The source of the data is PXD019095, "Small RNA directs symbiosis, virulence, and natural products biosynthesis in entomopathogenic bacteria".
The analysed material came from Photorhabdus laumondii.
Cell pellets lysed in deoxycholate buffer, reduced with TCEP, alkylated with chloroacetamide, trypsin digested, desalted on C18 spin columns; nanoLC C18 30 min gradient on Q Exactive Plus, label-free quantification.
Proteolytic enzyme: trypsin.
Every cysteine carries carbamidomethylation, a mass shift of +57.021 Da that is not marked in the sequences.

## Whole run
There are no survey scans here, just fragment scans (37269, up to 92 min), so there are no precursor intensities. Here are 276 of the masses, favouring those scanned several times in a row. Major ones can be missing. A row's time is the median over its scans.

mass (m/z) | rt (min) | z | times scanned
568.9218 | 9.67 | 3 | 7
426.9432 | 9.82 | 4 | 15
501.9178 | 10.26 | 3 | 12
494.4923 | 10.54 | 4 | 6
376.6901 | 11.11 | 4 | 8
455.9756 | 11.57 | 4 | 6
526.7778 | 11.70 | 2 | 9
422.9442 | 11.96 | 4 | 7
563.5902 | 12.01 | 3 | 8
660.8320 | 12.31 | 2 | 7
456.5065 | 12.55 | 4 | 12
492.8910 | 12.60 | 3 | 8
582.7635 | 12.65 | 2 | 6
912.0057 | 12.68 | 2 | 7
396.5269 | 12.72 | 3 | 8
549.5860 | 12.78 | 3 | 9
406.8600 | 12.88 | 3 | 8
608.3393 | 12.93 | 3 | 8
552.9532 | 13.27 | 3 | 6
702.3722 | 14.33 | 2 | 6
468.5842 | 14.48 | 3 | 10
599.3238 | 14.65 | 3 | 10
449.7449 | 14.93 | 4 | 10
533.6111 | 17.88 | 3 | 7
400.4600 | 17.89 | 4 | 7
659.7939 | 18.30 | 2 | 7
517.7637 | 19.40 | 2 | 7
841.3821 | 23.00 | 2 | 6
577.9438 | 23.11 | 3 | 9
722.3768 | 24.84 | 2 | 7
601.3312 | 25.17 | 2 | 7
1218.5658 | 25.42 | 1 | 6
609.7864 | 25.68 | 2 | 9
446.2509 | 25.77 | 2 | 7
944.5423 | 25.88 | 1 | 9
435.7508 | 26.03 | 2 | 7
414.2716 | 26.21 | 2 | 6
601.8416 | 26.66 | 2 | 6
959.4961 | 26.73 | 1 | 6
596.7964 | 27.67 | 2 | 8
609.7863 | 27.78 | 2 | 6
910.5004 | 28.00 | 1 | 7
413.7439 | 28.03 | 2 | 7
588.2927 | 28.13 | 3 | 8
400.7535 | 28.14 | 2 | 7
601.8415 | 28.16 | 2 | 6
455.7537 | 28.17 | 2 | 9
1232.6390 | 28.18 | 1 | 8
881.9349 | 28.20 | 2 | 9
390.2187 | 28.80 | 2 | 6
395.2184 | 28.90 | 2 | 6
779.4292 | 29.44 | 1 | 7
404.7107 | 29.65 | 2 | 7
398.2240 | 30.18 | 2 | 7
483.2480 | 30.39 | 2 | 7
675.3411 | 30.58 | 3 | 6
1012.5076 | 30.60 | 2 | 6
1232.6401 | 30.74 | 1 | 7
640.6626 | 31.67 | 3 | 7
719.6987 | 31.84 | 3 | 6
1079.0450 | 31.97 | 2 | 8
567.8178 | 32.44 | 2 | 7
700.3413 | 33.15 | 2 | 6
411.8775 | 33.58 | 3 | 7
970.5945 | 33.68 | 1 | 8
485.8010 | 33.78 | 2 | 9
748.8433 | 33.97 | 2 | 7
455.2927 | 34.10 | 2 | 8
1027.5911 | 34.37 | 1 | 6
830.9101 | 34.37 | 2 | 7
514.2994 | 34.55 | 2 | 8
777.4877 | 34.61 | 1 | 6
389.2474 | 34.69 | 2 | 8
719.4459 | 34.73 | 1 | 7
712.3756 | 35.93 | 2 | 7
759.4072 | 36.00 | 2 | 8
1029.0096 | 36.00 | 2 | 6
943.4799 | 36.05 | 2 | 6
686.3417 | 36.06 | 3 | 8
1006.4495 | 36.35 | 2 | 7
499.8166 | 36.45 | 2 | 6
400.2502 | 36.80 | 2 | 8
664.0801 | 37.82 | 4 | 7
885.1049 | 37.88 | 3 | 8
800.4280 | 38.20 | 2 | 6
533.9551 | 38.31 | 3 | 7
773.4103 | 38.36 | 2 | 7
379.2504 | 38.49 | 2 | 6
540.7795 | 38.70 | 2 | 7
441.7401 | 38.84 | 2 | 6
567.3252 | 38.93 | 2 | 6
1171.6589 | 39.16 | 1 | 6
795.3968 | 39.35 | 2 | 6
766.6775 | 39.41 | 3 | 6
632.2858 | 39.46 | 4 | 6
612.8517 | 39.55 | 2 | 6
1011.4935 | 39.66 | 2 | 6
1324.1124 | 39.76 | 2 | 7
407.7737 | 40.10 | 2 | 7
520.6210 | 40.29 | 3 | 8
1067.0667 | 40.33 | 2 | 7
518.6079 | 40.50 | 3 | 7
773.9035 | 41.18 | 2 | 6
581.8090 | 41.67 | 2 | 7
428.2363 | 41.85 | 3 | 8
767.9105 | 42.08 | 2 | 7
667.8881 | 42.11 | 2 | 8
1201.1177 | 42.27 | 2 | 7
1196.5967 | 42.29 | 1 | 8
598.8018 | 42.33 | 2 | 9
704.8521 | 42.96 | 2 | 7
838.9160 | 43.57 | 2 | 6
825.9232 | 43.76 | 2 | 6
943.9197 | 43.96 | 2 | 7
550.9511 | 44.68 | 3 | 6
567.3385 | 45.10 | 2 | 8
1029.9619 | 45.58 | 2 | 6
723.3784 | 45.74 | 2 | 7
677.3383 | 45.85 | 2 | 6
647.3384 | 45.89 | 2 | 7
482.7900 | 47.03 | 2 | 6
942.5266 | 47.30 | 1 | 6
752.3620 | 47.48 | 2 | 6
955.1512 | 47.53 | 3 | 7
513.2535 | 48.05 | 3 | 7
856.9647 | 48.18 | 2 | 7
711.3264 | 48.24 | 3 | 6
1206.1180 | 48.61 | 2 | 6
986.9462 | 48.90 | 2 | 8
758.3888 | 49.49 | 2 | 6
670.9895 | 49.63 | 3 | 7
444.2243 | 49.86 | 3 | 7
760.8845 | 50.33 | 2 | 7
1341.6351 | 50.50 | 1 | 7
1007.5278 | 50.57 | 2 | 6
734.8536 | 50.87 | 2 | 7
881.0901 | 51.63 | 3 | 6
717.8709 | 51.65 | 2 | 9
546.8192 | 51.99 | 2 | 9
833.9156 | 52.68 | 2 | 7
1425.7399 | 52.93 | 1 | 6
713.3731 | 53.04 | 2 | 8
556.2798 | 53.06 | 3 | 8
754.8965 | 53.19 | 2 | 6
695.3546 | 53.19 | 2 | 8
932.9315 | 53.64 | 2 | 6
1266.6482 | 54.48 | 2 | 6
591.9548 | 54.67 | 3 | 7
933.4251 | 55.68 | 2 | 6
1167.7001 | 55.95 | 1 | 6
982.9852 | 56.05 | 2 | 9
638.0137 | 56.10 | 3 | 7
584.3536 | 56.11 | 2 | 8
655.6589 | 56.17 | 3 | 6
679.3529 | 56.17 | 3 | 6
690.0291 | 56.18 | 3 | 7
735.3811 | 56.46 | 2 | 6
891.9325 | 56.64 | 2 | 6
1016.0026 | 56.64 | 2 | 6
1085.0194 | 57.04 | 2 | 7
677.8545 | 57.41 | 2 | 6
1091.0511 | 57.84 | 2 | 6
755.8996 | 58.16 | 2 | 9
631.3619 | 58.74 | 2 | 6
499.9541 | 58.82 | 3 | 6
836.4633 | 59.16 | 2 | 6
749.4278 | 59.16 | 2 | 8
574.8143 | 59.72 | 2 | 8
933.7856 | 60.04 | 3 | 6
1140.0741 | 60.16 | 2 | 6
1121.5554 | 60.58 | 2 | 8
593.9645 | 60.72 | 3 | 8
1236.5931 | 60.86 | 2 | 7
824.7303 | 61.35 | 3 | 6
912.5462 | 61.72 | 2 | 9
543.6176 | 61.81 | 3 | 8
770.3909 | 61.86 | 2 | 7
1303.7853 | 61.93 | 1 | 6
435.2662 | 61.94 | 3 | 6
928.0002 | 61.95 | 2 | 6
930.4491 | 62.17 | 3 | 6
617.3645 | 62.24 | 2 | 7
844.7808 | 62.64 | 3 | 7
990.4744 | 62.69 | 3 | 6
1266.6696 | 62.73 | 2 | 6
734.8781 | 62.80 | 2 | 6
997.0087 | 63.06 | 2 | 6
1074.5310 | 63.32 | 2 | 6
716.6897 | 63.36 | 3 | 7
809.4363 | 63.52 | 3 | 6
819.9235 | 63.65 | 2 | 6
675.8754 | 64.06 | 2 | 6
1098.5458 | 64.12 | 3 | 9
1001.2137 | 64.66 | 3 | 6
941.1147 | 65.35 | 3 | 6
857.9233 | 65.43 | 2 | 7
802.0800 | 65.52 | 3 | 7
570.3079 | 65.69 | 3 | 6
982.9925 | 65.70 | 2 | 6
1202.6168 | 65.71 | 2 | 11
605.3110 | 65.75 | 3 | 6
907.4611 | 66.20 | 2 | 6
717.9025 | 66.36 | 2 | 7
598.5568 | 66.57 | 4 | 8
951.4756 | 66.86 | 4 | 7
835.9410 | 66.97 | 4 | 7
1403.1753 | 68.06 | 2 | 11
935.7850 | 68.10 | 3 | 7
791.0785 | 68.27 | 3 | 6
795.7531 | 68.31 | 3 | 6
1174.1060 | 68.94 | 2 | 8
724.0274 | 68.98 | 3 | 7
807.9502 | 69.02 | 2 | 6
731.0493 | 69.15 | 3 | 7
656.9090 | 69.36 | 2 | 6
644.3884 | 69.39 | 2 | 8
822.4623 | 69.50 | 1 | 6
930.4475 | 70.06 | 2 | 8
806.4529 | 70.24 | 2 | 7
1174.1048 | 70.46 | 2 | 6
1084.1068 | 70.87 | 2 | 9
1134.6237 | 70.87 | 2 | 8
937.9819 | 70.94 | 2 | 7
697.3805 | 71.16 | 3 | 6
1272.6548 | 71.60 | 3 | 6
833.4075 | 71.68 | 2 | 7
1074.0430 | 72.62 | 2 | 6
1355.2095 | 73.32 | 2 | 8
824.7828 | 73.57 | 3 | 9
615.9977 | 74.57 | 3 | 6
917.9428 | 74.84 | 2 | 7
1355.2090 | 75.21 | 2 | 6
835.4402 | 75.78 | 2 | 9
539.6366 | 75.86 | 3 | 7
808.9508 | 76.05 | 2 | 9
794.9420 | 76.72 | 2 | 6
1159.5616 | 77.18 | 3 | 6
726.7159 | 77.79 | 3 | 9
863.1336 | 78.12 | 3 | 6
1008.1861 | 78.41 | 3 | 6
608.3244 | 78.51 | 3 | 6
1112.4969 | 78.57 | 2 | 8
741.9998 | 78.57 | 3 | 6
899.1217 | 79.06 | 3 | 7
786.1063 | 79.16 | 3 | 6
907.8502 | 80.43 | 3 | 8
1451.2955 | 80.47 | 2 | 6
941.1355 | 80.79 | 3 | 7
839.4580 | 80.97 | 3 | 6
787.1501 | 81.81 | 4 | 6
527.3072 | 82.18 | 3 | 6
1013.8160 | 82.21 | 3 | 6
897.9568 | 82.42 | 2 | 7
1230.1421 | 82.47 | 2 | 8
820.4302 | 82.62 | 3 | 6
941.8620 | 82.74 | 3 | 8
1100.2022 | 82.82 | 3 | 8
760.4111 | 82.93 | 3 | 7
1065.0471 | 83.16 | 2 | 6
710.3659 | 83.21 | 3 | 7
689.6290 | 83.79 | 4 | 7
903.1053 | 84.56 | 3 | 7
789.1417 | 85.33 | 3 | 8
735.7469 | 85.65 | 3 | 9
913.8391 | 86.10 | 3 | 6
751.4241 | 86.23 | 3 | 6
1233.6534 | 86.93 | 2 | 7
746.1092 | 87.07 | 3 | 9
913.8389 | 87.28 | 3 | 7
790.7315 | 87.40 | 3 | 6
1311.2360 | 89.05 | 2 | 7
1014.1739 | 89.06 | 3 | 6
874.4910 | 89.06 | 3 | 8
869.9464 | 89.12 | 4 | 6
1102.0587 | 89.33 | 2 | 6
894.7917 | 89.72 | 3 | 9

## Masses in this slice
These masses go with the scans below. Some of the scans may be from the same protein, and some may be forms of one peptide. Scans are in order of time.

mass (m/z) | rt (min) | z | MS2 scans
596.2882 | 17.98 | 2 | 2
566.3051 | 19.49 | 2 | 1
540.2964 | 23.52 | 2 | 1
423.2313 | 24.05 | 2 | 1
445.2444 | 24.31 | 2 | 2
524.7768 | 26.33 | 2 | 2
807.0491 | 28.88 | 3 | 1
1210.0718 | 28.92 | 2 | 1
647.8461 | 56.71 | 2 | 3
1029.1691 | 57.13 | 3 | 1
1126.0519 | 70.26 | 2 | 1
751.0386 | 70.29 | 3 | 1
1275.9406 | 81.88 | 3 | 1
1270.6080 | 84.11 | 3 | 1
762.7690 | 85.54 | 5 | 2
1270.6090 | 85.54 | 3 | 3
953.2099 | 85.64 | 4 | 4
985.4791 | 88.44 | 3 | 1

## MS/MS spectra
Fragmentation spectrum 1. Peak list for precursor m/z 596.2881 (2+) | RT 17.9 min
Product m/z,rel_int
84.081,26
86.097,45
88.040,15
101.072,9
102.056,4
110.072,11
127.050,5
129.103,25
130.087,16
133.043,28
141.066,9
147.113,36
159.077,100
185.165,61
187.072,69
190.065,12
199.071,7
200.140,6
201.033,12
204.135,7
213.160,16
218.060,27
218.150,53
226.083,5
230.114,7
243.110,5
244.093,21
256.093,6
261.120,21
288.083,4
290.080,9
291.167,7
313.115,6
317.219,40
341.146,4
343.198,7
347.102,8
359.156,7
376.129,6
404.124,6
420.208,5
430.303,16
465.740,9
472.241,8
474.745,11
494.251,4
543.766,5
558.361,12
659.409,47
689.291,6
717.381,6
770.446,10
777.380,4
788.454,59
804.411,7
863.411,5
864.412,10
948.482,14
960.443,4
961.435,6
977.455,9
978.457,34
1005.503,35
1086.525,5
Leading candidate: DAGCETQIVAK
Estimated probability: 0.99
From: Pyruvate kinase (pyk, A0A6L9JL40)
Fragment ions:
159.08  a2
187.07  b2
788.45  y7
218.15  y2
659.41  y6
86.10  Imm-L/I
317.22  y3
147.11  y1
1005.50  y9
133.04  Imm-C(cam)
218.06  internal GC
84.08  Imm-K-NH3
129.10  y1-H2O
244.09  b3
430.30  y4
130.09  y1-NH3
88.04  a1
948.48  y8
558.36  y5
190.07  internal GC-CO
474.75  y8++
770.45  y7-H2O
101.07  Imm-Q
465.74  y8-H2O++
290.08  internal CE
472.24  internal ETQI
347.10  internal GCE
230.11  internal TQ
359.16  internal ETQ
343.20  internal TQI
200.14  y2-H2O
404.12  b4
376.13  a4
226.08  b3-H2O
341.15  internal ETQ-H2O
102.06  Imm-E
494.25  y9-H2O++
Likely interfering peptide: VINSDQLESGK/2 at m/z 595.31, with y2 204.14, b2 213.16, y3 291.17, y4 420.21, y8 863.41, y9 977.46

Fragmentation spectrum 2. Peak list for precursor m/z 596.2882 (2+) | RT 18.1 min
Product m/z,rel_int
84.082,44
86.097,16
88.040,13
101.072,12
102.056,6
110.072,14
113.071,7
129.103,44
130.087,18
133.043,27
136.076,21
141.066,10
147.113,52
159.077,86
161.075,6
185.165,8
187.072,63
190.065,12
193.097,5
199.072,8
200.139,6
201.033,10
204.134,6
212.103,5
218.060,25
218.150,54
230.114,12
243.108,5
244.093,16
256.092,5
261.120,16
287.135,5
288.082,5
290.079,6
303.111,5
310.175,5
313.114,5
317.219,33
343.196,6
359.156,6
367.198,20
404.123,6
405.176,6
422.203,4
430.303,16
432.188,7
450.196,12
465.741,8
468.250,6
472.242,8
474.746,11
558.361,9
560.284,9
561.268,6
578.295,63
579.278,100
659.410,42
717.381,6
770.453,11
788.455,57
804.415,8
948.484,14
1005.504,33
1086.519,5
Same precursor as scan 1 and at about the same time. Shared peaks include scan 1's y3, y4, y5, y6, y7, y8, y8++ and y9.
Leading candidate: DAGCETQIVAK
Estimated probability: 0.99
From: Pyruvate kinase (pyk, A0A6L9JL40)
Fragment ions:
159.08  a2
187.07  b2
788.46  y7
218.15  y2
147.11  y1
84.08  Imm-K-NH3
129.10  y1-H2O
659.41  y6
1005.50  y9
317.22  y3
133.04  Imm-C(cam)
218.06  internal GC
130.09  y1-NH3
86.10  Imm-L/I
430.30  y4
244.09  b3
948.48  y8
88.04  a1
230.11  internal TQ
190.07  internal GC-CO
101.07  Imm-Q
474.75  y8++
558.36  y5
472.24  internal ETQI
465.74  y8-H2O++
404.12  b4
200.14  y2-H2O
102.06  Imm-E
359.16  internal ETQ
290.08  internal CE
343.20  internal TQI
212.10  internal TQ-H2O

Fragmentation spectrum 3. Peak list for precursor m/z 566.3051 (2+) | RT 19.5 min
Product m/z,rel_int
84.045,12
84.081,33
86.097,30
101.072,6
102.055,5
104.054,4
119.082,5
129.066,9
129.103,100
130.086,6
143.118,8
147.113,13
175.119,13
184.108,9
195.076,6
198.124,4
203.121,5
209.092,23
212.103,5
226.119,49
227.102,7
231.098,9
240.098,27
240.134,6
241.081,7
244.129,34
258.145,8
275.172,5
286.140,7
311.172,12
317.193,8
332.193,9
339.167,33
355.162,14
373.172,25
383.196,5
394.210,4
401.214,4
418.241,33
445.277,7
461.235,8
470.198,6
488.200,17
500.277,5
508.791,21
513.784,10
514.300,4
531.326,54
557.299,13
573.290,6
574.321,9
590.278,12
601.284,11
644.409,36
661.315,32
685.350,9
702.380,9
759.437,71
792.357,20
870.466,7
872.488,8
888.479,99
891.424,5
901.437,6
Leading candidate: DKEDIITAAR
Estimated probability: 0.99
From: Pyruvate kinase (pyk, A0A6L9JL40)
Fragment ions:
888.48  y8
759.44  y7
531.33  y5
226.12  b2-H2O
644.41  y6
244.13  b2
84.08  Imm-K-NH3
418.24  y4
86.10  Imm-L/I
373.17  b3
508.79  y9++
488.20  b4
355.16  b3-H2O
557.30  precursor-H2O++
175.12  y1
84.05  Imm-E-H2O
601.28  b5
317.19  y3
258.15  internal KE
870.47  y8-H2O
227.10  b2-NH3
240.13  internal KE-H2O
573.29  a5
102.06  Imm-E
500.28  y9-NH3++
514.30  y5-NH3
401.21  y4-NH3
Likely interfering peptide: EEGLQEGLQK/2 at m/z 565.79, with y1 147.11, y2 275.17, y4 445.28, y5 574.32, y6 702.38, y8 872.49

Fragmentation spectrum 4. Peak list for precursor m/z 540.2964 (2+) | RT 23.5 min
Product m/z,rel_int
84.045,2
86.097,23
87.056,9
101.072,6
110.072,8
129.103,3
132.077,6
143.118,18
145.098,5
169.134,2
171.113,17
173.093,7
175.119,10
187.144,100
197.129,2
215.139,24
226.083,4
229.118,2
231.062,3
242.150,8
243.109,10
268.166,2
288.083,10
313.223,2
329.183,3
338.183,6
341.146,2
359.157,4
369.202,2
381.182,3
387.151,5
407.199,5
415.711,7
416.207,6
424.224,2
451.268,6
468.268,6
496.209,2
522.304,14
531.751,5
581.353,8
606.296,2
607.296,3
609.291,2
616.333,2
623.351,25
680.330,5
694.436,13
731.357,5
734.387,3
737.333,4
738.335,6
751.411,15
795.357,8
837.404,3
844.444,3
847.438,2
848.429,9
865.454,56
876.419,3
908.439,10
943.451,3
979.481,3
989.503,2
Leading candidate: TLNQTALYR
Estimated probability: 0.99
From: Pyruvate kinase (pyk, A0A6L9JL40)
Fragment ions:
187.14  a2
865.45  y7
623.35  y5
215.14  b2
86.10  Imm-L/I
751.41  y6
522.30  y4
175.12  y1
243.11  internal NQ
848.43  y7-NH3
87.06  Imm-N
338.18  y2
451.27  y3
101.07  Imm-Q
329.18  b3
734.39  y6-NH3
84.05  Imm-Q-NH3
847.44  y7-H2O
197.13  b2-H2O
424.22  y7-H2O++
Likely interfering peptide: ATLDALDSM(ox)K/2 at m/z 540.77, with b2 173.09, y3 381.18, y4 496.21, y5 609.29, y6 680.33, y7 795.36, y8 908.44

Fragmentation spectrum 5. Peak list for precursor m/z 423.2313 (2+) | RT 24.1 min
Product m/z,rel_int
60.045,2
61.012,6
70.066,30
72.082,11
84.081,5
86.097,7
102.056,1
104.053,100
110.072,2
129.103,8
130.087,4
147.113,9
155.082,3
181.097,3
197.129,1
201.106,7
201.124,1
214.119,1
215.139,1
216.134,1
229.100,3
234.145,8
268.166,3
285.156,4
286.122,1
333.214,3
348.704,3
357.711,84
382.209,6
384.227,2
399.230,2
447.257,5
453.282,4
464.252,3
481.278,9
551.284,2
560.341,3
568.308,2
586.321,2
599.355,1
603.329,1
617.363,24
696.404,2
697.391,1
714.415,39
Leading candidate: MPGLNVSK
Estimated probability: 0.99
From: Pyruvate kinase (pyk, A0A6L9JL40)
Fragment ions:
104.05  Imm-M
357.71  y7++
714.42  y7
70.07  Imm-P
617.36  y6
72.08  Imm-V
147.11  y1
481.28  internal PGLNV
234.15  y2
129.10  y1-H2O
201.11  a2
86.10  Imm-L/I
382.21  internal PGLN
84.08  Imm-K-NH3
447.26  y4
130.09  y1-NH3
285.16  internal GLN
155.08  internal PG
268.17  internal PGL
229.10  b2
560.34  y5
333.21  y3
348.70  y7-H2O++
60.05  Imm-S
384.23  internal GLNV
568.31  internal PGLNVS
696.40  y7-H2O
697.39  y7-NH3
216.13  y2-H2O
286.12  b3
214.12  internal NV
599.36  y6-H2O

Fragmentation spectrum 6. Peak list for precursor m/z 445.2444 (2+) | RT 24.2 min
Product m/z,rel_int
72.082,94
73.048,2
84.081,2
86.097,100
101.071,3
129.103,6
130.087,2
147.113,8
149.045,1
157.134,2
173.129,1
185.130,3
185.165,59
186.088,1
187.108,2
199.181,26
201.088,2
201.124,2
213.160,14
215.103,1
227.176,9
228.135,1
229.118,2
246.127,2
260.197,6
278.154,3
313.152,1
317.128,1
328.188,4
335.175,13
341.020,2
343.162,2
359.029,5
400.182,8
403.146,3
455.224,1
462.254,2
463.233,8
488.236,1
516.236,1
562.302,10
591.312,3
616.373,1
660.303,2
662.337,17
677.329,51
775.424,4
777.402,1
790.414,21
Leading candidate: VLDVQGMK
Estimated probability: 0.99
From: Pyruvate kinase (pyk, A0A6L9JL40)
Fragment ions:
86.10  Imm-L/I
72.08  Imm-V
185.17  a2
677.33  y6
790.41  y7
213.16  b2
335.18  y3
562.30  y5
400.18  internal DVQG
147.11  y1
463.23  y4
129.10  y1-H2O
328.19  b3
278.15  y2
101.07  Imm-Q
130.09  y1-NH3
187.11  internal DV-CO
84.08  Imm-K-NH3
201.12  internal LD-CO
660.30  y6-NH3
343.16  internal DVQ
229.12  internal LD
215.10  internal DV
186.09  internal QG
228.14  internal VQ
317.13  internal QGM

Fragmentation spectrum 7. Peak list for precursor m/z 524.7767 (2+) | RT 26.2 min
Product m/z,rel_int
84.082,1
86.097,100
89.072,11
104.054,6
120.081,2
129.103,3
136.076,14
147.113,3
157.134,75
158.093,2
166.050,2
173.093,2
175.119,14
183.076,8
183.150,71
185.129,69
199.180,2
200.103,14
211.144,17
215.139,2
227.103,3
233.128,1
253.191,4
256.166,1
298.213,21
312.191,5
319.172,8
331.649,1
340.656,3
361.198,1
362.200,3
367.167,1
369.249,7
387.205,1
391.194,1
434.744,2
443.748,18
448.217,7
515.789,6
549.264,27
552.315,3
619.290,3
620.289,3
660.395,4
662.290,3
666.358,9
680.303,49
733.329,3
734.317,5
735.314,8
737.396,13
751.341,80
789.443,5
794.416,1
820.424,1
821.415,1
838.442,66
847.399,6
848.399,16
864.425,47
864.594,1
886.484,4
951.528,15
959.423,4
Leading candidate: AIIAMTESGR
Estimated probability: 0.99
From: Pyruvate kinase (pyk, A0A6L9JL40)
Fragment ions:
86.10  Imm-L/I
751.34  y7
157.13  a2
185.13  b2
680.30  y6
864.43  y8
549.26  y5
298.21  b3
175.12  y1
319.17  y3
448.22  y4
369.25  b4
104.05  Imm-M
847.40  y8-NH3
734.32  y7-NH3
733.33  y7-H2O
340.66  y6++
662.29  y6-H2O
158.09  y1-NH3
331.65  y6-H2O++
367.17  y7-H2O++

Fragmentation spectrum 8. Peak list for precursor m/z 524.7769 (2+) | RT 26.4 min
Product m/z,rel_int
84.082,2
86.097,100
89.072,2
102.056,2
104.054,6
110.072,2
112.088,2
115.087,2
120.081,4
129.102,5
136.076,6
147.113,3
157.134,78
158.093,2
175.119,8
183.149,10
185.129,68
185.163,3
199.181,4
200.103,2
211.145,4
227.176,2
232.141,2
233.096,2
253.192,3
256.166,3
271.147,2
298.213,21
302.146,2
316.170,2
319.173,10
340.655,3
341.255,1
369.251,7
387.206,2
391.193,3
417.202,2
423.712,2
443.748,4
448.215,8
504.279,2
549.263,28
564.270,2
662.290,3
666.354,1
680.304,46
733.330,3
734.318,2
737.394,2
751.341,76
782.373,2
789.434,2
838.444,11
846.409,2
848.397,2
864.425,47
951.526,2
Same precursor as scan 7 and at about the same time. Recurring here: that scan's y1, y3, y4, y5, y6, y6++, y7 and y8.
Leading candidate: AIIAMTESGR
Estimated probability: 0.99
From: Pyruvate kinase (pyk, A0A6L9JL40)
Fragment ions:
86.10  Imm-L/I
157.13  a2
751.34  y7
185.13  b2
864.43  y8
680.30  y6
549.26  y5
298.21  b3
319.17  y3
448.22  y4
175.12  y1
369.25  b4
104.05  Imm-M
199.18  internal II-CO
733.33  y7-H2O
662.29  y6-H2O
340.66  y6++
734.32  y7-NH3
423.71  y8-H2O++
316.17  internal IAM
112.09  Imm-R-NH3
846.41  y8-H2O
102.06  Imm-E
232.14  y2
233.10  internal MT
227.18  internal II
158.09  y1-NH3
302.15  y3-NH3
341.26  a4

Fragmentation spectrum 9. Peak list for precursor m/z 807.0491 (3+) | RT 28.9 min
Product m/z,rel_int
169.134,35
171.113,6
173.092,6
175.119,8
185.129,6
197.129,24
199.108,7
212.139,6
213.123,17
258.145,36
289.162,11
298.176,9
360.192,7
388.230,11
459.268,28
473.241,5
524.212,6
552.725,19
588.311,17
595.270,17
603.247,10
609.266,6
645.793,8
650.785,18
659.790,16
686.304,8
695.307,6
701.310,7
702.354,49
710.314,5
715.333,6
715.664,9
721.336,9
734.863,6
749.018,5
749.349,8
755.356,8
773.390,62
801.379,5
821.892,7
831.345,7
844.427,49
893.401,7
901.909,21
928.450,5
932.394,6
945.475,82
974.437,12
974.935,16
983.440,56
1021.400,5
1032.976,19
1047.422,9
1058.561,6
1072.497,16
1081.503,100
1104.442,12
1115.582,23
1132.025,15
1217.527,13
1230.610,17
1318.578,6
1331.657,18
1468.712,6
Leading candidate: GVTPVYCSSHTDGITAANEAVNR
Estimated probability: 0.99
From: Pyruvate kinase (pyk, A0A6L9JL40)
Fragment ions:
1081.50  y20++
945.48  y9
773.39  y7
983.44  y18++
844.43  y8
702.35  y6
258.15  b3
169.13  internal PV-CO
459.27  y4
197.13  internal PV
1115.58  y11
901.91  y17++
1032.98  y19++
1331.66  y13
588.31  y5
1230.61  y12
595.27  b11++
974.94  y18-NH3++
1072.50  y20-H2O++
1132.03  y21++
974.44  y18-H2O++
289.16  y2
388.23  y3
721.34  y20+++
298.18  internal VTP
175.12  y1
360.19  internal PVY
821.89  y16++
893.40  y17-NH3++
199.11  internal TP
1468.71  y14
734.86  y14++
173.09  internal TA
1058.56  y10
171.11  internal GI
473.24  y9++
801.38  precursor-NH3+++
928.45  y9-NH3

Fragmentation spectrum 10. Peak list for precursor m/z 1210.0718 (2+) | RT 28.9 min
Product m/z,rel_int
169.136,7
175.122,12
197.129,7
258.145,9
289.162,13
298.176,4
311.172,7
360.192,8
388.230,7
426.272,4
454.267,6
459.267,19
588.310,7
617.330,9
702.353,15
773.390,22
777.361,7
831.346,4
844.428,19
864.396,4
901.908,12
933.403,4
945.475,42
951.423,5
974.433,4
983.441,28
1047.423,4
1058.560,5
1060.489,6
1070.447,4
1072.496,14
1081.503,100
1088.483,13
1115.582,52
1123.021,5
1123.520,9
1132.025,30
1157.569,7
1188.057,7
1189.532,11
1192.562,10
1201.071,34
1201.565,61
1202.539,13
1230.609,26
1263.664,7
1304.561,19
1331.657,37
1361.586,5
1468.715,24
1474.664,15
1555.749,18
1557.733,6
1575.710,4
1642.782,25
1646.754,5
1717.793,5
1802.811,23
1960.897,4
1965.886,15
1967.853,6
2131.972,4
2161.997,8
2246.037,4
Same neutral mass as scan 9, in a different charge state and at about the same time. The peaks in common include scan 9's y11, y12, y13, y14, y17++, y18++, y20++ and y21++.
Leading candidate: GVTPVYCSSHTDGITAANEAVNR
Estimated probability: 0.99
From: Pyruvate kinase (pyk, A0A6L9JL40)
Fragment ions:
1081.50  y20++
1201.57  precursor-NH3++
1115.58  y11
945.48  y9
1331.66  y13
1201.07  precursor-H2O++
1132.03  y21++
983.44  y18++
1230.61  y12
1642.78  y16
1468.72  y14
1802.81  y17
773.39  y7
844.43  y8
459.27  y4
1304.56  b12
1555.75  y15
1474.66  b14
702.35  y6
1965.89  y18
1072.50  y20-H2O++
1088.48  b10
289.16  y2
175.12  y1
901.91  y17++
1189.53  b11
617.33  b6
258.15  b3
1123.52  y21-NH3++
360.19  internal PVY
2162.00  y20
388.23  y3
197.13  internal PV
169.14  internal PV-CO
588.31  y5
777.36  b7
454.27  b5
1060.49  a10
951.42  b9
1123.02  b22++
1058.56  y10
1646.75  b16
1361.59  b13
1717.79  b17
974.43  y18-H2O++
298.18  internal VTP
864.40  b8
426.27  a5
1575.71  b15

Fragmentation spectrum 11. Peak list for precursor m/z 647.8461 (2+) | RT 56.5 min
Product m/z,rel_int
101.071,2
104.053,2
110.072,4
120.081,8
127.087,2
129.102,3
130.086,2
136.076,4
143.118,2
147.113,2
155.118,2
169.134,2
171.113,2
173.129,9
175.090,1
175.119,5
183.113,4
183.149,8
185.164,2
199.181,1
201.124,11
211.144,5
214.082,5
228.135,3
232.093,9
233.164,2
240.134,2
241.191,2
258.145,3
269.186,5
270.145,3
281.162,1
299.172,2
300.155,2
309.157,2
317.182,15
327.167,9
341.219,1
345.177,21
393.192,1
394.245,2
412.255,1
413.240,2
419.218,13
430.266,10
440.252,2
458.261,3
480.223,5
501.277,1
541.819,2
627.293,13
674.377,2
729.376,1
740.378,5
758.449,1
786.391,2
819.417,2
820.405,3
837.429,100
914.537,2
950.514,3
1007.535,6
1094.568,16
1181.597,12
Leading candidate: ISSGLPIFSMSR
Estimated probability: 0.99
From: Pyruvate kinase (pyk, A0A6L9JL40)
Fragment ions:
837.43  y7
345.18  b4
1094.57  y10
317.18  a4
419.22  y7++
627.29  y5
1181.60  y11
201.12  b2
430.27  a5
173.13  a2
232.09  internal SSG
327.17  b4-H2O
120.08  Imm-F
183.15  internal LP-CO
1007.54  y9
480.22  y4
211.14  internal LP
175.12  y1
214.08  internal SSG-H2O
740.38  y6
183.11  b2-H2O
458.26  b5
258.15  internal SGL
270.15  b3-H2O
820.41  y7-NH3
950.51  y8
240.13  internal SGL-H2O
104.05  Imm-M
819.42  y7-H2O
440.25  b5-H2O
171.11  internal GL
143.12  internal GL-CO
393.19  y3

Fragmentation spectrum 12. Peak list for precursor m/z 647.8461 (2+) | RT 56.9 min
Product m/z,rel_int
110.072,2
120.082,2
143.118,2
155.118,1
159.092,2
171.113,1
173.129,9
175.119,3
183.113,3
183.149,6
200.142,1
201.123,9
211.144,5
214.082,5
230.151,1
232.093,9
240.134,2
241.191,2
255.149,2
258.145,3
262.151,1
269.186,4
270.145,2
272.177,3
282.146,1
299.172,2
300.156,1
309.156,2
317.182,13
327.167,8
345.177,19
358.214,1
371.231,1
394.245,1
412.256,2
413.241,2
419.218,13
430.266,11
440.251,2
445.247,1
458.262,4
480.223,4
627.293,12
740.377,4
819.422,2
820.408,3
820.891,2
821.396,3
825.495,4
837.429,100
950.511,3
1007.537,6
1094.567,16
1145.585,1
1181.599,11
The same precursor as scan 11 and at about the same time. Recurring here: scan 11's y5, y6, y7, y7++, y8, y9, y10 and y11.
Leading candidate: ISSGLPIFSMSR
Estimated probability: 0.99
From: Pyruvate kinase (pyk, A0A6L9JL40)
Fragment ions:
837.43  y7
345.18  b4
1094.57  y10
317.18  a4
419.22  y7++
627.29  y5
1181.60  y11
430.27  a5
201.12  b2
232.09  internal SSG
173.13  a2
327.17  b4-H2O
183.15  internal LP-CO
1007.54  y9
214.08  internal SSG-H2O
211.14  internal LP
480.22  y4
740.38  y6
458.26  b5
258.15  internal SGL
175.12  y1
183.11  b2-H2O
820.41  y7-NH3
950.51  y8
270.15  b3-H2O
819.42  y7-H2O
240.13  internal SGL-H2O
440.25  b5-H2O
143.12  internal GL-CO
120.08  Imm-F
358.21  internal PIF
262.15  y2
171.11  internal GL
445.25  internal PIFS

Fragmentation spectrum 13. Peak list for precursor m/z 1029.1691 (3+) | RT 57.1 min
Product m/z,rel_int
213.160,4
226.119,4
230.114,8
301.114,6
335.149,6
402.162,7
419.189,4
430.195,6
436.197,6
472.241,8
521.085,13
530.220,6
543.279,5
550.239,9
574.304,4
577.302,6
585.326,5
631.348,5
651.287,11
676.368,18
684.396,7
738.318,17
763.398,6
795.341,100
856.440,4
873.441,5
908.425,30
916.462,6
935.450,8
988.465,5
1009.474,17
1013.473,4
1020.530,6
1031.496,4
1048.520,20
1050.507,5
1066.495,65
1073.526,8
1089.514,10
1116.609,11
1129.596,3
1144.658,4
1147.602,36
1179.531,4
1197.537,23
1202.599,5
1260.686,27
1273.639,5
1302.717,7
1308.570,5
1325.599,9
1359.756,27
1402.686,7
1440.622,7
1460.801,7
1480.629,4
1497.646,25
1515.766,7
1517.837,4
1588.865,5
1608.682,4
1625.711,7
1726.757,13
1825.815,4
Leading candidate: DKGYLVSGDLVLVTQGDQMGTIGSTNTCR
Estimated probability: 0.99
From: Pyruvate kinase (pyk, A0A6L9JL40)
Fragment ions:
795.34  y7
1066.50  y10
1147.60  b11
908.43  y8
1359.76  b13
1260.69  b12
1497.65  y14
1197.54  y11
1048.52  b10
676.37  b6
1009.47  y9
738.32  y6
1726.76  y16
651.29  y5
550.24  y4
1325.60  y12
935.45  b9
230.11  internal TQ
1440.62  y13
402.16  internal TQGD
1625.71  y15
1460.80  b14
577.30  b5
436.20  y3
1020.53  a10
301.11  internal QGD
763.40  b7
335.15  y2
1588.87  b15
1308.57  y12-NH3
213.16  internal LV
1031.50  b10-NH3
226.12  b2-H2O
1480.63  y14-NH3
1825.82  y17
1608.68  y15-NH3
574.30  b11++
1179.53  y11-H2O
1129.60  b11-H2O

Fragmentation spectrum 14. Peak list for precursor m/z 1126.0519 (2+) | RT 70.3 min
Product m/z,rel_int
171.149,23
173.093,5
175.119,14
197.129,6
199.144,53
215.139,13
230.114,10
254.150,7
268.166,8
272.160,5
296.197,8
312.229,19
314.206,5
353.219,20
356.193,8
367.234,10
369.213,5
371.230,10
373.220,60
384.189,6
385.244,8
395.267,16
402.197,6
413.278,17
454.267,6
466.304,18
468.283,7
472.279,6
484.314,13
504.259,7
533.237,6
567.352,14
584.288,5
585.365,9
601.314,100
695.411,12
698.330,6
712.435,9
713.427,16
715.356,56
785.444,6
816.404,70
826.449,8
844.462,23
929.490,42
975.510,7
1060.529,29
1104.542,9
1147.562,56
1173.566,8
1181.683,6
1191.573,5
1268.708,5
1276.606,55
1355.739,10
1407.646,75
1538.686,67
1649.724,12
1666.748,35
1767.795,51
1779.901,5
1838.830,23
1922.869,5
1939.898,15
Leading candidate: VVITATQMMESMITNPMPTR
Estimated probability: 0.99
From: Pyruvate kinase (pyk, A0A6L9JL40)
Fragment ions:
601.31  y5
1407.65  y12
816.40  y7
1538.69  y13
373.22  y3
715.36  y6
1147.56  y10
1276.61  y11
199.14  b2
1767.80  y15
929.49  y8
1666.75  y14
1060.53  y9
844.46  b8
171.15  a2
1838.83  y16
312.23  b3
466.30  b5-H2O
413.28  b4
713.43  b7
395.27  b4-H2O
175.12  y1
567.35  b6-H2O
484.31  b5
215.14  internal IT
1649.72  y14-NH3
695.41  b7-H2O
230.11  internal TQ
585.37  b6
1104.54  b10
296.20  internal VIT-H2O
826.45  b8-H2O
385.24  internal VITA
1173.57  b11-H2O
356.19  y3-NH3
975.51  b9
504.26  y4
197.13  internal IT-H2O
402.20  internal TATQ
698.33  y6-NH3
584.29  y5-NH3
1191.57  b11
173.09  internal TA
314.21  internal VIT
1922.87  y17-NH3
Likely interfering peptide: MNQVYNFSSGPAMLPVEVLR/2 at m/z 1126.57, with y6 712.44, y11 1181.68, y12 1268.71, y13 1355.74, y16 1779.90

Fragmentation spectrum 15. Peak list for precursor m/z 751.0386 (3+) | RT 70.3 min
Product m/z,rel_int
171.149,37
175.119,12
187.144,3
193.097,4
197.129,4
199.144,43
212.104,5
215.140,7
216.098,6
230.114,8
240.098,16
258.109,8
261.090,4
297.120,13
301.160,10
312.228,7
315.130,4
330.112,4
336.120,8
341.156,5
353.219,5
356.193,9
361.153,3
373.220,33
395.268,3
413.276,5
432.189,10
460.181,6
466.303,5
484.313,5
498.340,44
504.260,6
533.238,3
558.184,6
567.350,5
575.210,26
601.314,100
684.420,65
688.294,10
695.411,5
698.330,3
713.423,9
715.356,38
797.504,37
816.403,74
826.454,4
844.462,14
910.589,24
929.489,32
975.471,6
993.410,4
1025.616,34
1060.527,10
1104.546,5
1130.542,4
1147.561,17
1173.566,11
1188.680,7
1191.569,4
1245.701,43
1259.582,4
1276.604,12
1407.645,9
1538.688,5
The same neutral mass as scan 14, in a different charge state and at about the same time. The peaks in common include scan 14's y6, y7, y8, y9, y10, y11, y12 and y13.
Leading candidate: VVITATQMMESMITNPMPTR
Estimated probability: 0.99
From: Pyruvate kinase (pyk, A0A6L9JL40)
Fragment ions:
601.31  y5
816.40  y7
199.14  b2
715.36  y6
171.15  a2
373.22  y3
929.49  y8
1147.56  y10
844.46  b8
175.12  y1
1276.60  y11
1173.57  b11-H2O
1060.53  y9
301.16  y5++
432.19  internal ATQM
713.42  b7
1407.65  y12
356.19  y3-NH3
230.11  internal TQ
312.23  b3
215.14  internal IT
504.26  y4
216.10  internal TN
466.30  b5-H2O
695.41  b7-H2O
484.31  b5
413.28  b4
1104.55  b10
1538.69  y13
567.35  b6-H2O
212.10  internal NP
1191.57  b11
826.45  b8-H2O
197.13  internal IT-H2O
261.09  internal ME
1130.54  y10-NH3
1259.58  y11-NH3
698.33  y6-NH3
395.27  b4-H2O
187.14  internal IT-CO
361.15  internal TQM
Likely interfering peptide: EQGYDLIWPIIR/2 at m/z 751.91, with b2 258.11, b3 315.13, y4 498.34, y5 684.42, y6 797.50, y7 910.59, y8 1025.62, y9 1188.68, y10 1245.70

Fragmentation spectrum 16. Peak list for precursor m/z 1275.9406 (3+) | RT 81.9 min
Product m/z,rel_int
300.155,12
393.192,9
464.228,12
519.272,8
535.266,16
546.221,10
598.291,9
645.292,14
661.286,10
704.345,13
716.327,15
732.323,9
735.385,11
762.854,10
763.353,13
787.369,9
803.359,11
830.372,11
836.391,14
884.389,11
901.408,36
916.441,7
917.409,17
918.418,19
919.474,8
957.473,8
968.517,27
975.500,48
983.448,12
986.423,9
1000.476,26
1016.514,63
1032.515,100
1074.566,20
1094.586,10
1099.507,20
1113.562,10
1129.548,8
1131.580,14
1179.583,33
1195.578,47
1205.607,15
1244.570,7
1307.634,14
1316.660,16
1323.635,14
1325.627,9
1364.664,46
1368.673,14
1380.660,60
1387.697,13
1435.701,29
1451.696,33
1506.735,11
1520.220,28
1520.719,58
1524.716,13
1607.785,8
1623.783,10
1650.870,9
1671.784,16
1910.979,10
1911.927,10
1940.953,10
Leading candidate: AEVMDVANAVLDGTDAVMLSAETAAGQYPAETVAAM(ox)AR
Estimated probability: 0.99
From: Pyruvate kinase (pyk, A0A6L9JL40)
Fragment ions:
1032.52  y10
1380.66  y13
1195.58  y11
901.41  b9
1451.70  y14
968.52  y10-CH4SO
1000.48  b10
1316.66  y13-CH4SO
535.27  y5
1671.78  b17
716.33  b7
1323.64  y12
1131.58  y11-CH4SO
645.29  b6
1387.70  y14-CH4SO
464.23  y4
300.16  b3
983.45  b10-NH3
735.39  y7
884.39  b9-NH3
830.37  b8
1623.78  y16
1113.56  b11
546.22  b5
598.29  y11++
393.19  y3

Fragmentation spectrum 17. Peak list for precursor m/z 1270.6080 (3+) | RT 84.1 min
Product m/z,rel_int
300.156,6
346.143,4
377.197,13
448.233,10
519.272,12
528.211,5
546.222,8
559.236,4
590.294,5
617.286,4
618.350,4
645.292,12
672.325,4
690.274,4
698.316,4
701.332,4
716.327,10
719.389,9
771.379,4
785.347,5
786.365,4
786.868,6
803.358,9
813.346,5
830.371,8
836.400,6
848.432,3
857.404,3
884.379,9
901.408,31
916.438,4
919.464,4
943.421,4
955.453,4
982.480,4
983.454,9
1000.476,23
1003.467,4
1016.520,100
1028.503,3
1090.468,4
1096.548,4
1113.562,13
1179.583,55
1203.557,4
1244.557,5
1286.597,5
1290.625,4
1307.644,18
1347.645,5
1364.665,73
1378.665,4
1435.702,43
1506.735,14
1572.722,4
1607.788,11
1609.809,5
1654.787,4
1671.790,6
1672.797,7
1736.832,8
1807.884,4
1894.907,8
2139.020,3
Relative to scan 16, the neutral mass is about 16.00 Da lighter. Recurring here: that scan's b5, b6, b7, b8, b9, b10, b11 and b17. Shifted by that mass: that scan's y3 to 377.20, y4 to 448.23, y5 to 519.27, y7 to 719.39, y10 to 1016.52.
Leading candidate: AEVMDVANAVLDGTDAVMLSAETAAGQYPAETVAAMAR
Estimated probability: 0.99
From: Pyruvate kinase (pyk, A0A6L9JL40)
Fragment ions:
1016.52  y10
1364.67  y13
1179.58  y11
1435.70  y14
901.41  b9
1000.48  b10
1307.64  y12
1506.74  y15
377.20  y3
1113.56  b11
519.27  y5
645.29  b6
1607.79  y16
716.33  b7
448.23  y4
719.39  y7
983.45  b10-NH3
884.38  b9-NH3
546.22  b5
1894.91  y19
830.37  b8
1736.83  y17
1672.80  b17 13C
300.16  b3
1671.79  b17
528.21  b5-H2O
813.35  b8-NH3
1347.65  y13-NH3
590.29  y11++
346.14  internal VMD
1572.72  b16
919.46  y9
698.32  b7-H2O
1290.63  y12-NH3
1807.88  y18
848.43  y8
2139.02  y21

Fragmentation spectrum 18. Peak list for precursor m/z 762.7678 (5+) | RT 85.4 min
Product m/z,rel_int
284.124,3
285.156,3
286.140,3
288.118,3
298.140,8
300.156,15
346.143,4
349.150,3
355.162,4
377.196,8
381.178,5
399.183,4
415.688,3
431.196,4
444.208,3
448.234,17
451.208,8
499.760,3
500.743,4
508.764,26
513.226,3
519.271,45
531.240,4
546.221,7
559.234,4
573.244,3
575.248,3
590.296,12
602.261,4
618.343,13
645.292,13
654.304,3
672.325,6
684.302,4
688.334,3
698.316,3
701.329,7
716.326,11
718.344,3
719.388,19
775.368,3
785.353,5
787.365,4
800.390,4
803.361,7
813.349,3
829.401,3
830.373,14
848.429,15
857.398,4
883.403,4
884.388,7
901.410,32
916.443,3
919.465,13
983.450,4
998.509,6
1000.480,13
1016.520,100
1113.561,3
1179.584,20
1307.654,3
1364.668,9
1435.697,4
Same neutral mass as scan 17, in a different charge state. Recurring here: scan 17's y8, y9, y10, y11, y11++, y12, y13 and y14.
Leading candidate: AEVMDVANAVLDGTDAVMLSAETAAGQYPAETVAAMAR
Estimated probability: 0.99
From: Pyruvate kinase (pyk, A0A6L9JL40)
Fragment ions:
1016.52  y10
519.27  y5
901.41  b9
508.76  y10++
1179.58  y11
719.39  y7
448.23  y4
848.43  y8
300.16  b3
830.37  b8
645.29  b6
1000.48  b10
919.47  y9
618.34  y6
590.30  y11++
716.33  b7
1364.67  y13
298.14  internal PAE
377.20  y3
546.22  b5
884.39  b9-NH3
998.51  y10-H2O
983.45  b10-NH3
346.14  internal VMD
1435.70  y14
399.18  internal PAET
431.20  b4
883.40  b9-H2O
499.76  y10-H2O++
349.15  internal GQY
1307.65  y12
813.35  b8-NH3
688.33  a7
698.32  b7-H2O
286.14  internal DVA
1113.56  b11
288.12  internal TDA
285.16  internal VAN

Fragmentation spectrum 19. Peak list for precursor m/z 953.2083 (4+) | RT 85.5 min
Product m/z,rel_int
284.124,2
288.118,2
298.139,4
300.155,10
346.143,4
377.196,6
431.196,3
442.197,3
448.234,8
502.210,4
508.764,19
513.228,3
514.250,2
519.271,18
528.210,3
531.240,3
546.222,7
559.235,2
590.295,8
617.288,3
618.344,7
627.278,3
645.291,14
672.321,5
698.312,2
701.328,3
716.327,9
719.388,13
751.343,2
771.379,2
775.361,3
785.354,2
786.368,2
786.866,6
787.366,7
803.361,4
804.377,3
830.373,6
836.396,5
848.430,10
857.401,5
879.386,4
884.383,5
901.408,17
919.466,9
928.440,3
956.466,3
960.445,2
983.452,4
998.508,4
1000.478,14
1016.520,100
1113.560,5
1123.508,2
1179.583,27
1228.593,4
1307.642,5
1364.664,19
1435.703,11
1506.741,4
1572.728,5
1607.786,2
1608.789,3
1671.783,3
Same neutral mass as scan 18, at another charge and at about the same time. Recurring here: scan 18's y9, y10, y10++, y11, y11++, y12, y13 and y14.
Leading candidate: AEVMDVANAVLDGTDAVMLSAETAAGQYPAETVAAMAR
Estimated probability: 0.99
From: Pyruvate kinase (pyk, A0A6L9JL40)
Fragment ions:
1016.52  y10
1179.58  y11
508.76  y10++
1364.66  y13
519.27  y5
901.41  b9
1000.48  b10
645.29  b6
719.39  y7
1435.70  y14
848.43  y8
300.16  b3
716.33  b7
919.47  y9
590.30  y11++
448.23  y4
618.34  y6
546.22  b5
377.20  y3
830.37  b8
1307.64  y12
1113.56  b11
884.38  b9-NH3
1572.73  b16
298.14  internal PAE
983.45  b10-NH3
1506.74  y15
346.14  internal VMD
1228.59  b12
998.51  y10-H2O
1671.78  b17
617.29  a6
1608.79  y16 13C
528.21  b5-H2O
431.20  b4
627.28  b6-H2O
288.12  internal TDA
698.31  b7-H2O
1607.79  y16

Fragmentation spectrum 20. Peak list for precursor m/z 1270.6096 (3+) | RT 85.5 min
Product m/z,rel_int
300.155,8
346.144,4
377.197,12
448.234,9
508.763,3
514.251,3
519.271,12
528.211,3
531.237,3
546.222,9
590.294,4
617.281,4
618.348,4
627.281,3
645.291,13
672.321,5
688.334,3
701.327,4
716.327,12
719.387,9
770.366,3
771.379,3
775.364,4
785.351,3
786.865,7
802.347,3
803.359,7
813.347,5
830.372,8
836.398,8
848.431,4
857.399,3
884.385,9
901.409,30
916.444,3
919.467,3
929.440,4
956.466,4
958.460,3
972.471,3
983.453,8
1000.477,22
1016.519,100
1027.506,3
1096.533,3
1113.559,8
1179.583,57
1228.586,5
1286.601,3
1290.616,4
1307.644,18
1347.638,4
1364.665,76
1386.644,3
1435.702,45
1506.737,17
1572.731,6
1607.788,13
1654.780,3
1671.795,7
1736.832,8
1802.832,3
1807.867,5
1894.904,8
The same neutral mass as scan 19, in a different charge state and at about the same time. The peaks in common include that scan's y10++, y11, y11++, y12, y13, y14, y15 and y16.
Leading candidate: AEVMDVANAVLDGTDAVMLSAETAAGQYPAETVAAMAR
Estimated probability: 0.99
From: Pyruvate kinase (pyk, A0A6L9JL40)
Fragment ions:
1016.52  y10
1364.67  y13
1179.58  y11
1435.70  y14
901.41  b9
1000.48  b10
1307.64  y12
1506.74  y15
645.29  b6
1607.79  y16
519.27  y5
716.33  b7
377.20  y3
719.39  y7
448.23  y4
546.22  b5
884.39  b9-NH3
1736.83  y17
1894.90  y19
1113.56  b11
300.16  b3
983.45  b10-NH3
830.37  b8
1671.80  b17
1572.73  b16
1228.59  b12
1807.87  y18
813.35  b8-NH3
848.43  y8
1347.64  y13-NH3
346.14  internal VMD
1290.62  y12-NH3
590.29  y11++
919.47  y9
528.21  b5-H2O
508.76  y10++
627.28  b6-H2O
972.47  a10
1802.83  b18
688.33  a7
1096.53  b11-NH3

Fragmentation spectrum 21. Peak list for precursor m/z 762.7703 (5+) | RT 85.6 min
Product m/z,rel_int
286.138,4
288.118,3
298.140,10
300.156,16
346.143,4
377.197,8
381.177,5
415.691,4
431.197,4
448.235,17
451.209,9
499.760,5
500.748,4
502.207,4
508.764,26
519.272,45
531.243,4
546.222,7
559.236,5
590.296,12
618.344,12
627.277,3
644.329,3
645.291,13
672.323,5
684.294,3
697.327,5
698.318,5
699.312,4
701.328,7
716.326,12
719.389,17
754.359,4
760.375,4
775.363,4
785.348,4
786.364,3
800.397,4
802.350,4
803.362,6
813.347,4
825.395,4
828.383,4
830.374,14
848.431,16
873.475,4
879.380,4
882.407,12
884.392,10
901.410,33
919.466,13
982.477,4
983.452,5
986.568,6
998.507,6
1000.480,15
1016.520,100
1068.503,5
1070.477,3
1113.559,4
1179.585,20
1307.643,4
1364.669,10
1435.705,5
Same neutral mass as scan 20, at another charge and at about the same time. The peaks in common include scan 20's y9, y10, y10++, y11, y11++, y12, y13 and y14.
Leading candidate: AEVMDVANAVLDGTDAVMLSAETAAGQYPAETVAAMAR
Estimated probability: 0.99
From: Pyruvate kinase (pyk, A0A6L9JL40)
Fragment ions:
1016.52  y10
519.27  y5
901.41  b9
508.76  y10++
1179.59  y11
448.24  y4
719.39  y7
848.43  y8
300.16  b3
1000.48  b10
830.37  b8
645.29  b6
919.47  y9
618.34  y6
716.33  b7
590.30  y11++
1364.67  y13
884.39  b9-NH3
298.14  internal PAE
377.20  y3
546.22  b5
998.51  y10-H2O
698.32  b7-H2O
1435.71  y14
983.45  b10-NH3
499.76  y10-H2O++
286.14  internal DVA
346.14  internal VMD
813.35  b8-NH3
699.31  b7-H2O 13C
431.20  b4
1307.64  y12
982.48  b10-H2O
1113.56  b11
288.12  internal TDA
627.28  b6-H2O

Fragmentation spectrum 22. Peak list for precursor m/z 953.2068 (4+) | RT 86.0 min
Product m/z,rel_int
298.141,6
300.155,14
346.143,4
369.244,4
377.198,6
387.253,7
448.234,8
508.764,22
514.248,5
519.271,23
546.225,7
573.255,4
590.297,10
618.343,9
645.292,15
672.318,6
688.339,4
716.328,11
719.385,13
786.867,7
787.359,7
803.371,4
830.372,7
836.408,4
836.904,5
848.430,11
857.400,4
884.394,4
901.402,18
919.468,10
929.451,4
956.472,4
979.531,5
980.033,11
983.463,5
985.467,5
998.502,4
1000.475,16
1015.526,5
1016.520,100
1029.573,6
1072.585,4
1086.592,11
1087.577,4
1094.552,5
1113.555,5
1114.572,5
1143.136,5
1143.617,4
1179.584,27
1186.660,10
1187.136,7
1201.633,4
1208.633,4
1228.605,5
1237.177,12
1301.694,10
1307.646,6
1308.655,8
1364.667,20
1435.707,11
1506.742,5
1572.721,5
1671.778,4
Same neutral mass as scan 17, at another charge, but 2 min later. The peaks in common include that scan's y9, y10, y11, y11++, y12, y13, y14 and y15.
Leading candidate: AEVMDVANAVLDGTDAVMLSAETAAGQYPAETVAAMAR
Estimated probability: 0.99
From: Pyruvate kinase (pyk, A0A6L9JL40)
Fragment ions:
1016.52  y10
1179.58  y11
519.27  y5
508.76  y10++
1364.67  y13
901.40  b9
1000.48  b10
645.29  b6
300.16  b3
719.39  y7
848.43  y8
1435.71  y14
716.33  b7
590.30  y11++
919.47  y9
618.34  y6
448.23  y4
1308.66  y12 13C
546.23  b5
830.37  b8
1307.65  y12
377.20  y3
298.14  internal PAE
1572.72  b16
983.46  b10-NH3
1114.57  b11 13C
1506.74  y15
1113.56  b11
688.34  a7
346.14  internal VMD
998.50  y10-H2O
1671.78  b17

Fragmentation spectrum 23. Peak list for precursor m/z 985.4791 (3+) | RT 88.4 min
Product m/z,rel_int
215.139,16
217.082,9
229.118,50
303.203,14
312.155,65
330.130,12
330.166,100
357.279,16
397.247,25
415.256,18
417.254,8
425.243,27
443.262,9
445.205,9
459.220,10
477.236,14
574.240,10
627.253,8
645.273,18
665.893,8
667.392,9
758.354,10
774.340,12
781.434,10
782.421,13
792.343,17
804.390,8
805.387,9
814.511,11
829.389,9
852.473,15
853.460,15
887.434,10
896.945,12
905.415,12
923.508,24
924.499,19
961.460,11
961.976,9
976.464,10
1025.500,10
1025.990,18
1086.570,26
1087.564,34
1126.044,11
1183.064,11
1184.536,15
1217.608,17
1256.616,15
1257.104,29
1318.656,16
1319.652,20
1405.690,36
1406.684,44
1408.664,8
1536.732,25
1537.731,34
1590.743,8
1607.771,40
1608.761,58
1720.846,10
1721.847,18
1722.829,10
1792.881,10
Leading candidate: LDTIFDSIEEAIAMSTMYAANHLNGVK
Estimated probability: 0.99
From: Pyruvate kinase (pyk, A0A6L9JL40)
Fragment ions:
330.17  b3
312.16  b3-H2O
1608.76  y15 13C
229.12  b2
1406.68  y13 13C
1607.77  y15
1405.69  y13
1087.56  y10 13C
1537.73  y14 13C
1257.10  y23++ 13C
425.24  b4-H2O
1086.57  y10
1536.73  y14
923.51  y9
1319.65  y12 13C
924.50  y9 13C
1025.99  y19++ 13C
1721.85  y16 13C
1217.61  y11
215.14  internal TI
1318.66  y12
1256.62  y23++
852.47  y8
303.20  y3
477.24  internal DTIF
330.13  internal EEA
1183.06  y22++
781.43  y7
1720.85  y16
1722.83  y16 13C2
1025.50  y19++
667.39  y6
217.08  internal DT
417.25  y4
804.39  y15++
1590.74  y15-NH3

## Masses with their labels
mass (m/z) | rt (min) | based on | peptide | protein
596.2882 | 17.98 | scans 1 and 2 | DAGCETQIVAK | pyk
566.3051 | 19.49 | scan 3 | DKEDIITAAR | pyk
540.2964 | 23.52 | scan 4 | TLNQTALYR | pyk
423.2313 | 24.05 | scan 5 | MPGLNVSK | pyk
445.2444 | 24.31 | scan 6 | VLDVQGMK | pyk
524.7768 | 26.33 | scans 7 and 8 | AIIAMTESGR | pyk
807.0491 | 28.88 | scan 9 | GVTPVYCSSHTDGITAANEAVNR | pyk
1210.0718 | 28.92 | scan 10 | GVTPVYCSSHTDGITAANEAVNR | pyk
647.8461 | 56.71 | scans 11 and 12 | ISSGLPIFSMSR | pyk
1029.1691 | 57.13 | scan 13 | DKGYLVSGDLVLVTQGDQMGTIGSTNTCR | pyk
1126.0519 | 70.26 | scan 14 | VVITATQMMESMITNPMPTR | pyk
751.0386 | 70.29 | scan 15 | VVITATQMMESMITNPMPTR | pyk
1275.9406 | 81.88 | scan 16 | AEVMDVANAVLDGTDAVMLSAETAAGQYPAETVAAM(ox)AR | pyk
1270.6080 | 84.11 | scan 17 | AEVMDVANAVLDGTDAVMLSAETAAGQYPAETVAAMAR | pyk
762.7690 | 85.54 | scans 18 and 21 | AEVMDVANAVLDGTDAVMLSAETAAGQYPAETVAAMAR | pyk
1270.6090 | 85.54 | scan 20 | AEVMDVANAVLDGTDAVMLSAETAAGQYPAETVAAMAR | pyk
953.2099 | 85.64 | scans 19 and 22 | AEVMDVANAVLDGTDAVMLSAETAAGQYPAETVAAMAR | pyk
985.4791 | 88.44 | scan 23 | LDTIFDSIEEAIAMSTMYAANHLNGVK | pyk

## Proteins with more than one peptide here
- Scans 1, 2, 3, 4, 5, 6, 7, 8, 9, 10, 11, 12, 13, 14, 15, 16, 17, 18, 19, 20, 21, 22 and 23: 12 peptides of Pyruvate kinase (pyk, A0A6L9JL40). These scans cover residues 138-145, 178-187, 213-223, 279-336, 344-351, 354-390, 398-409, 413-444 and 447-475 of its 480 residues.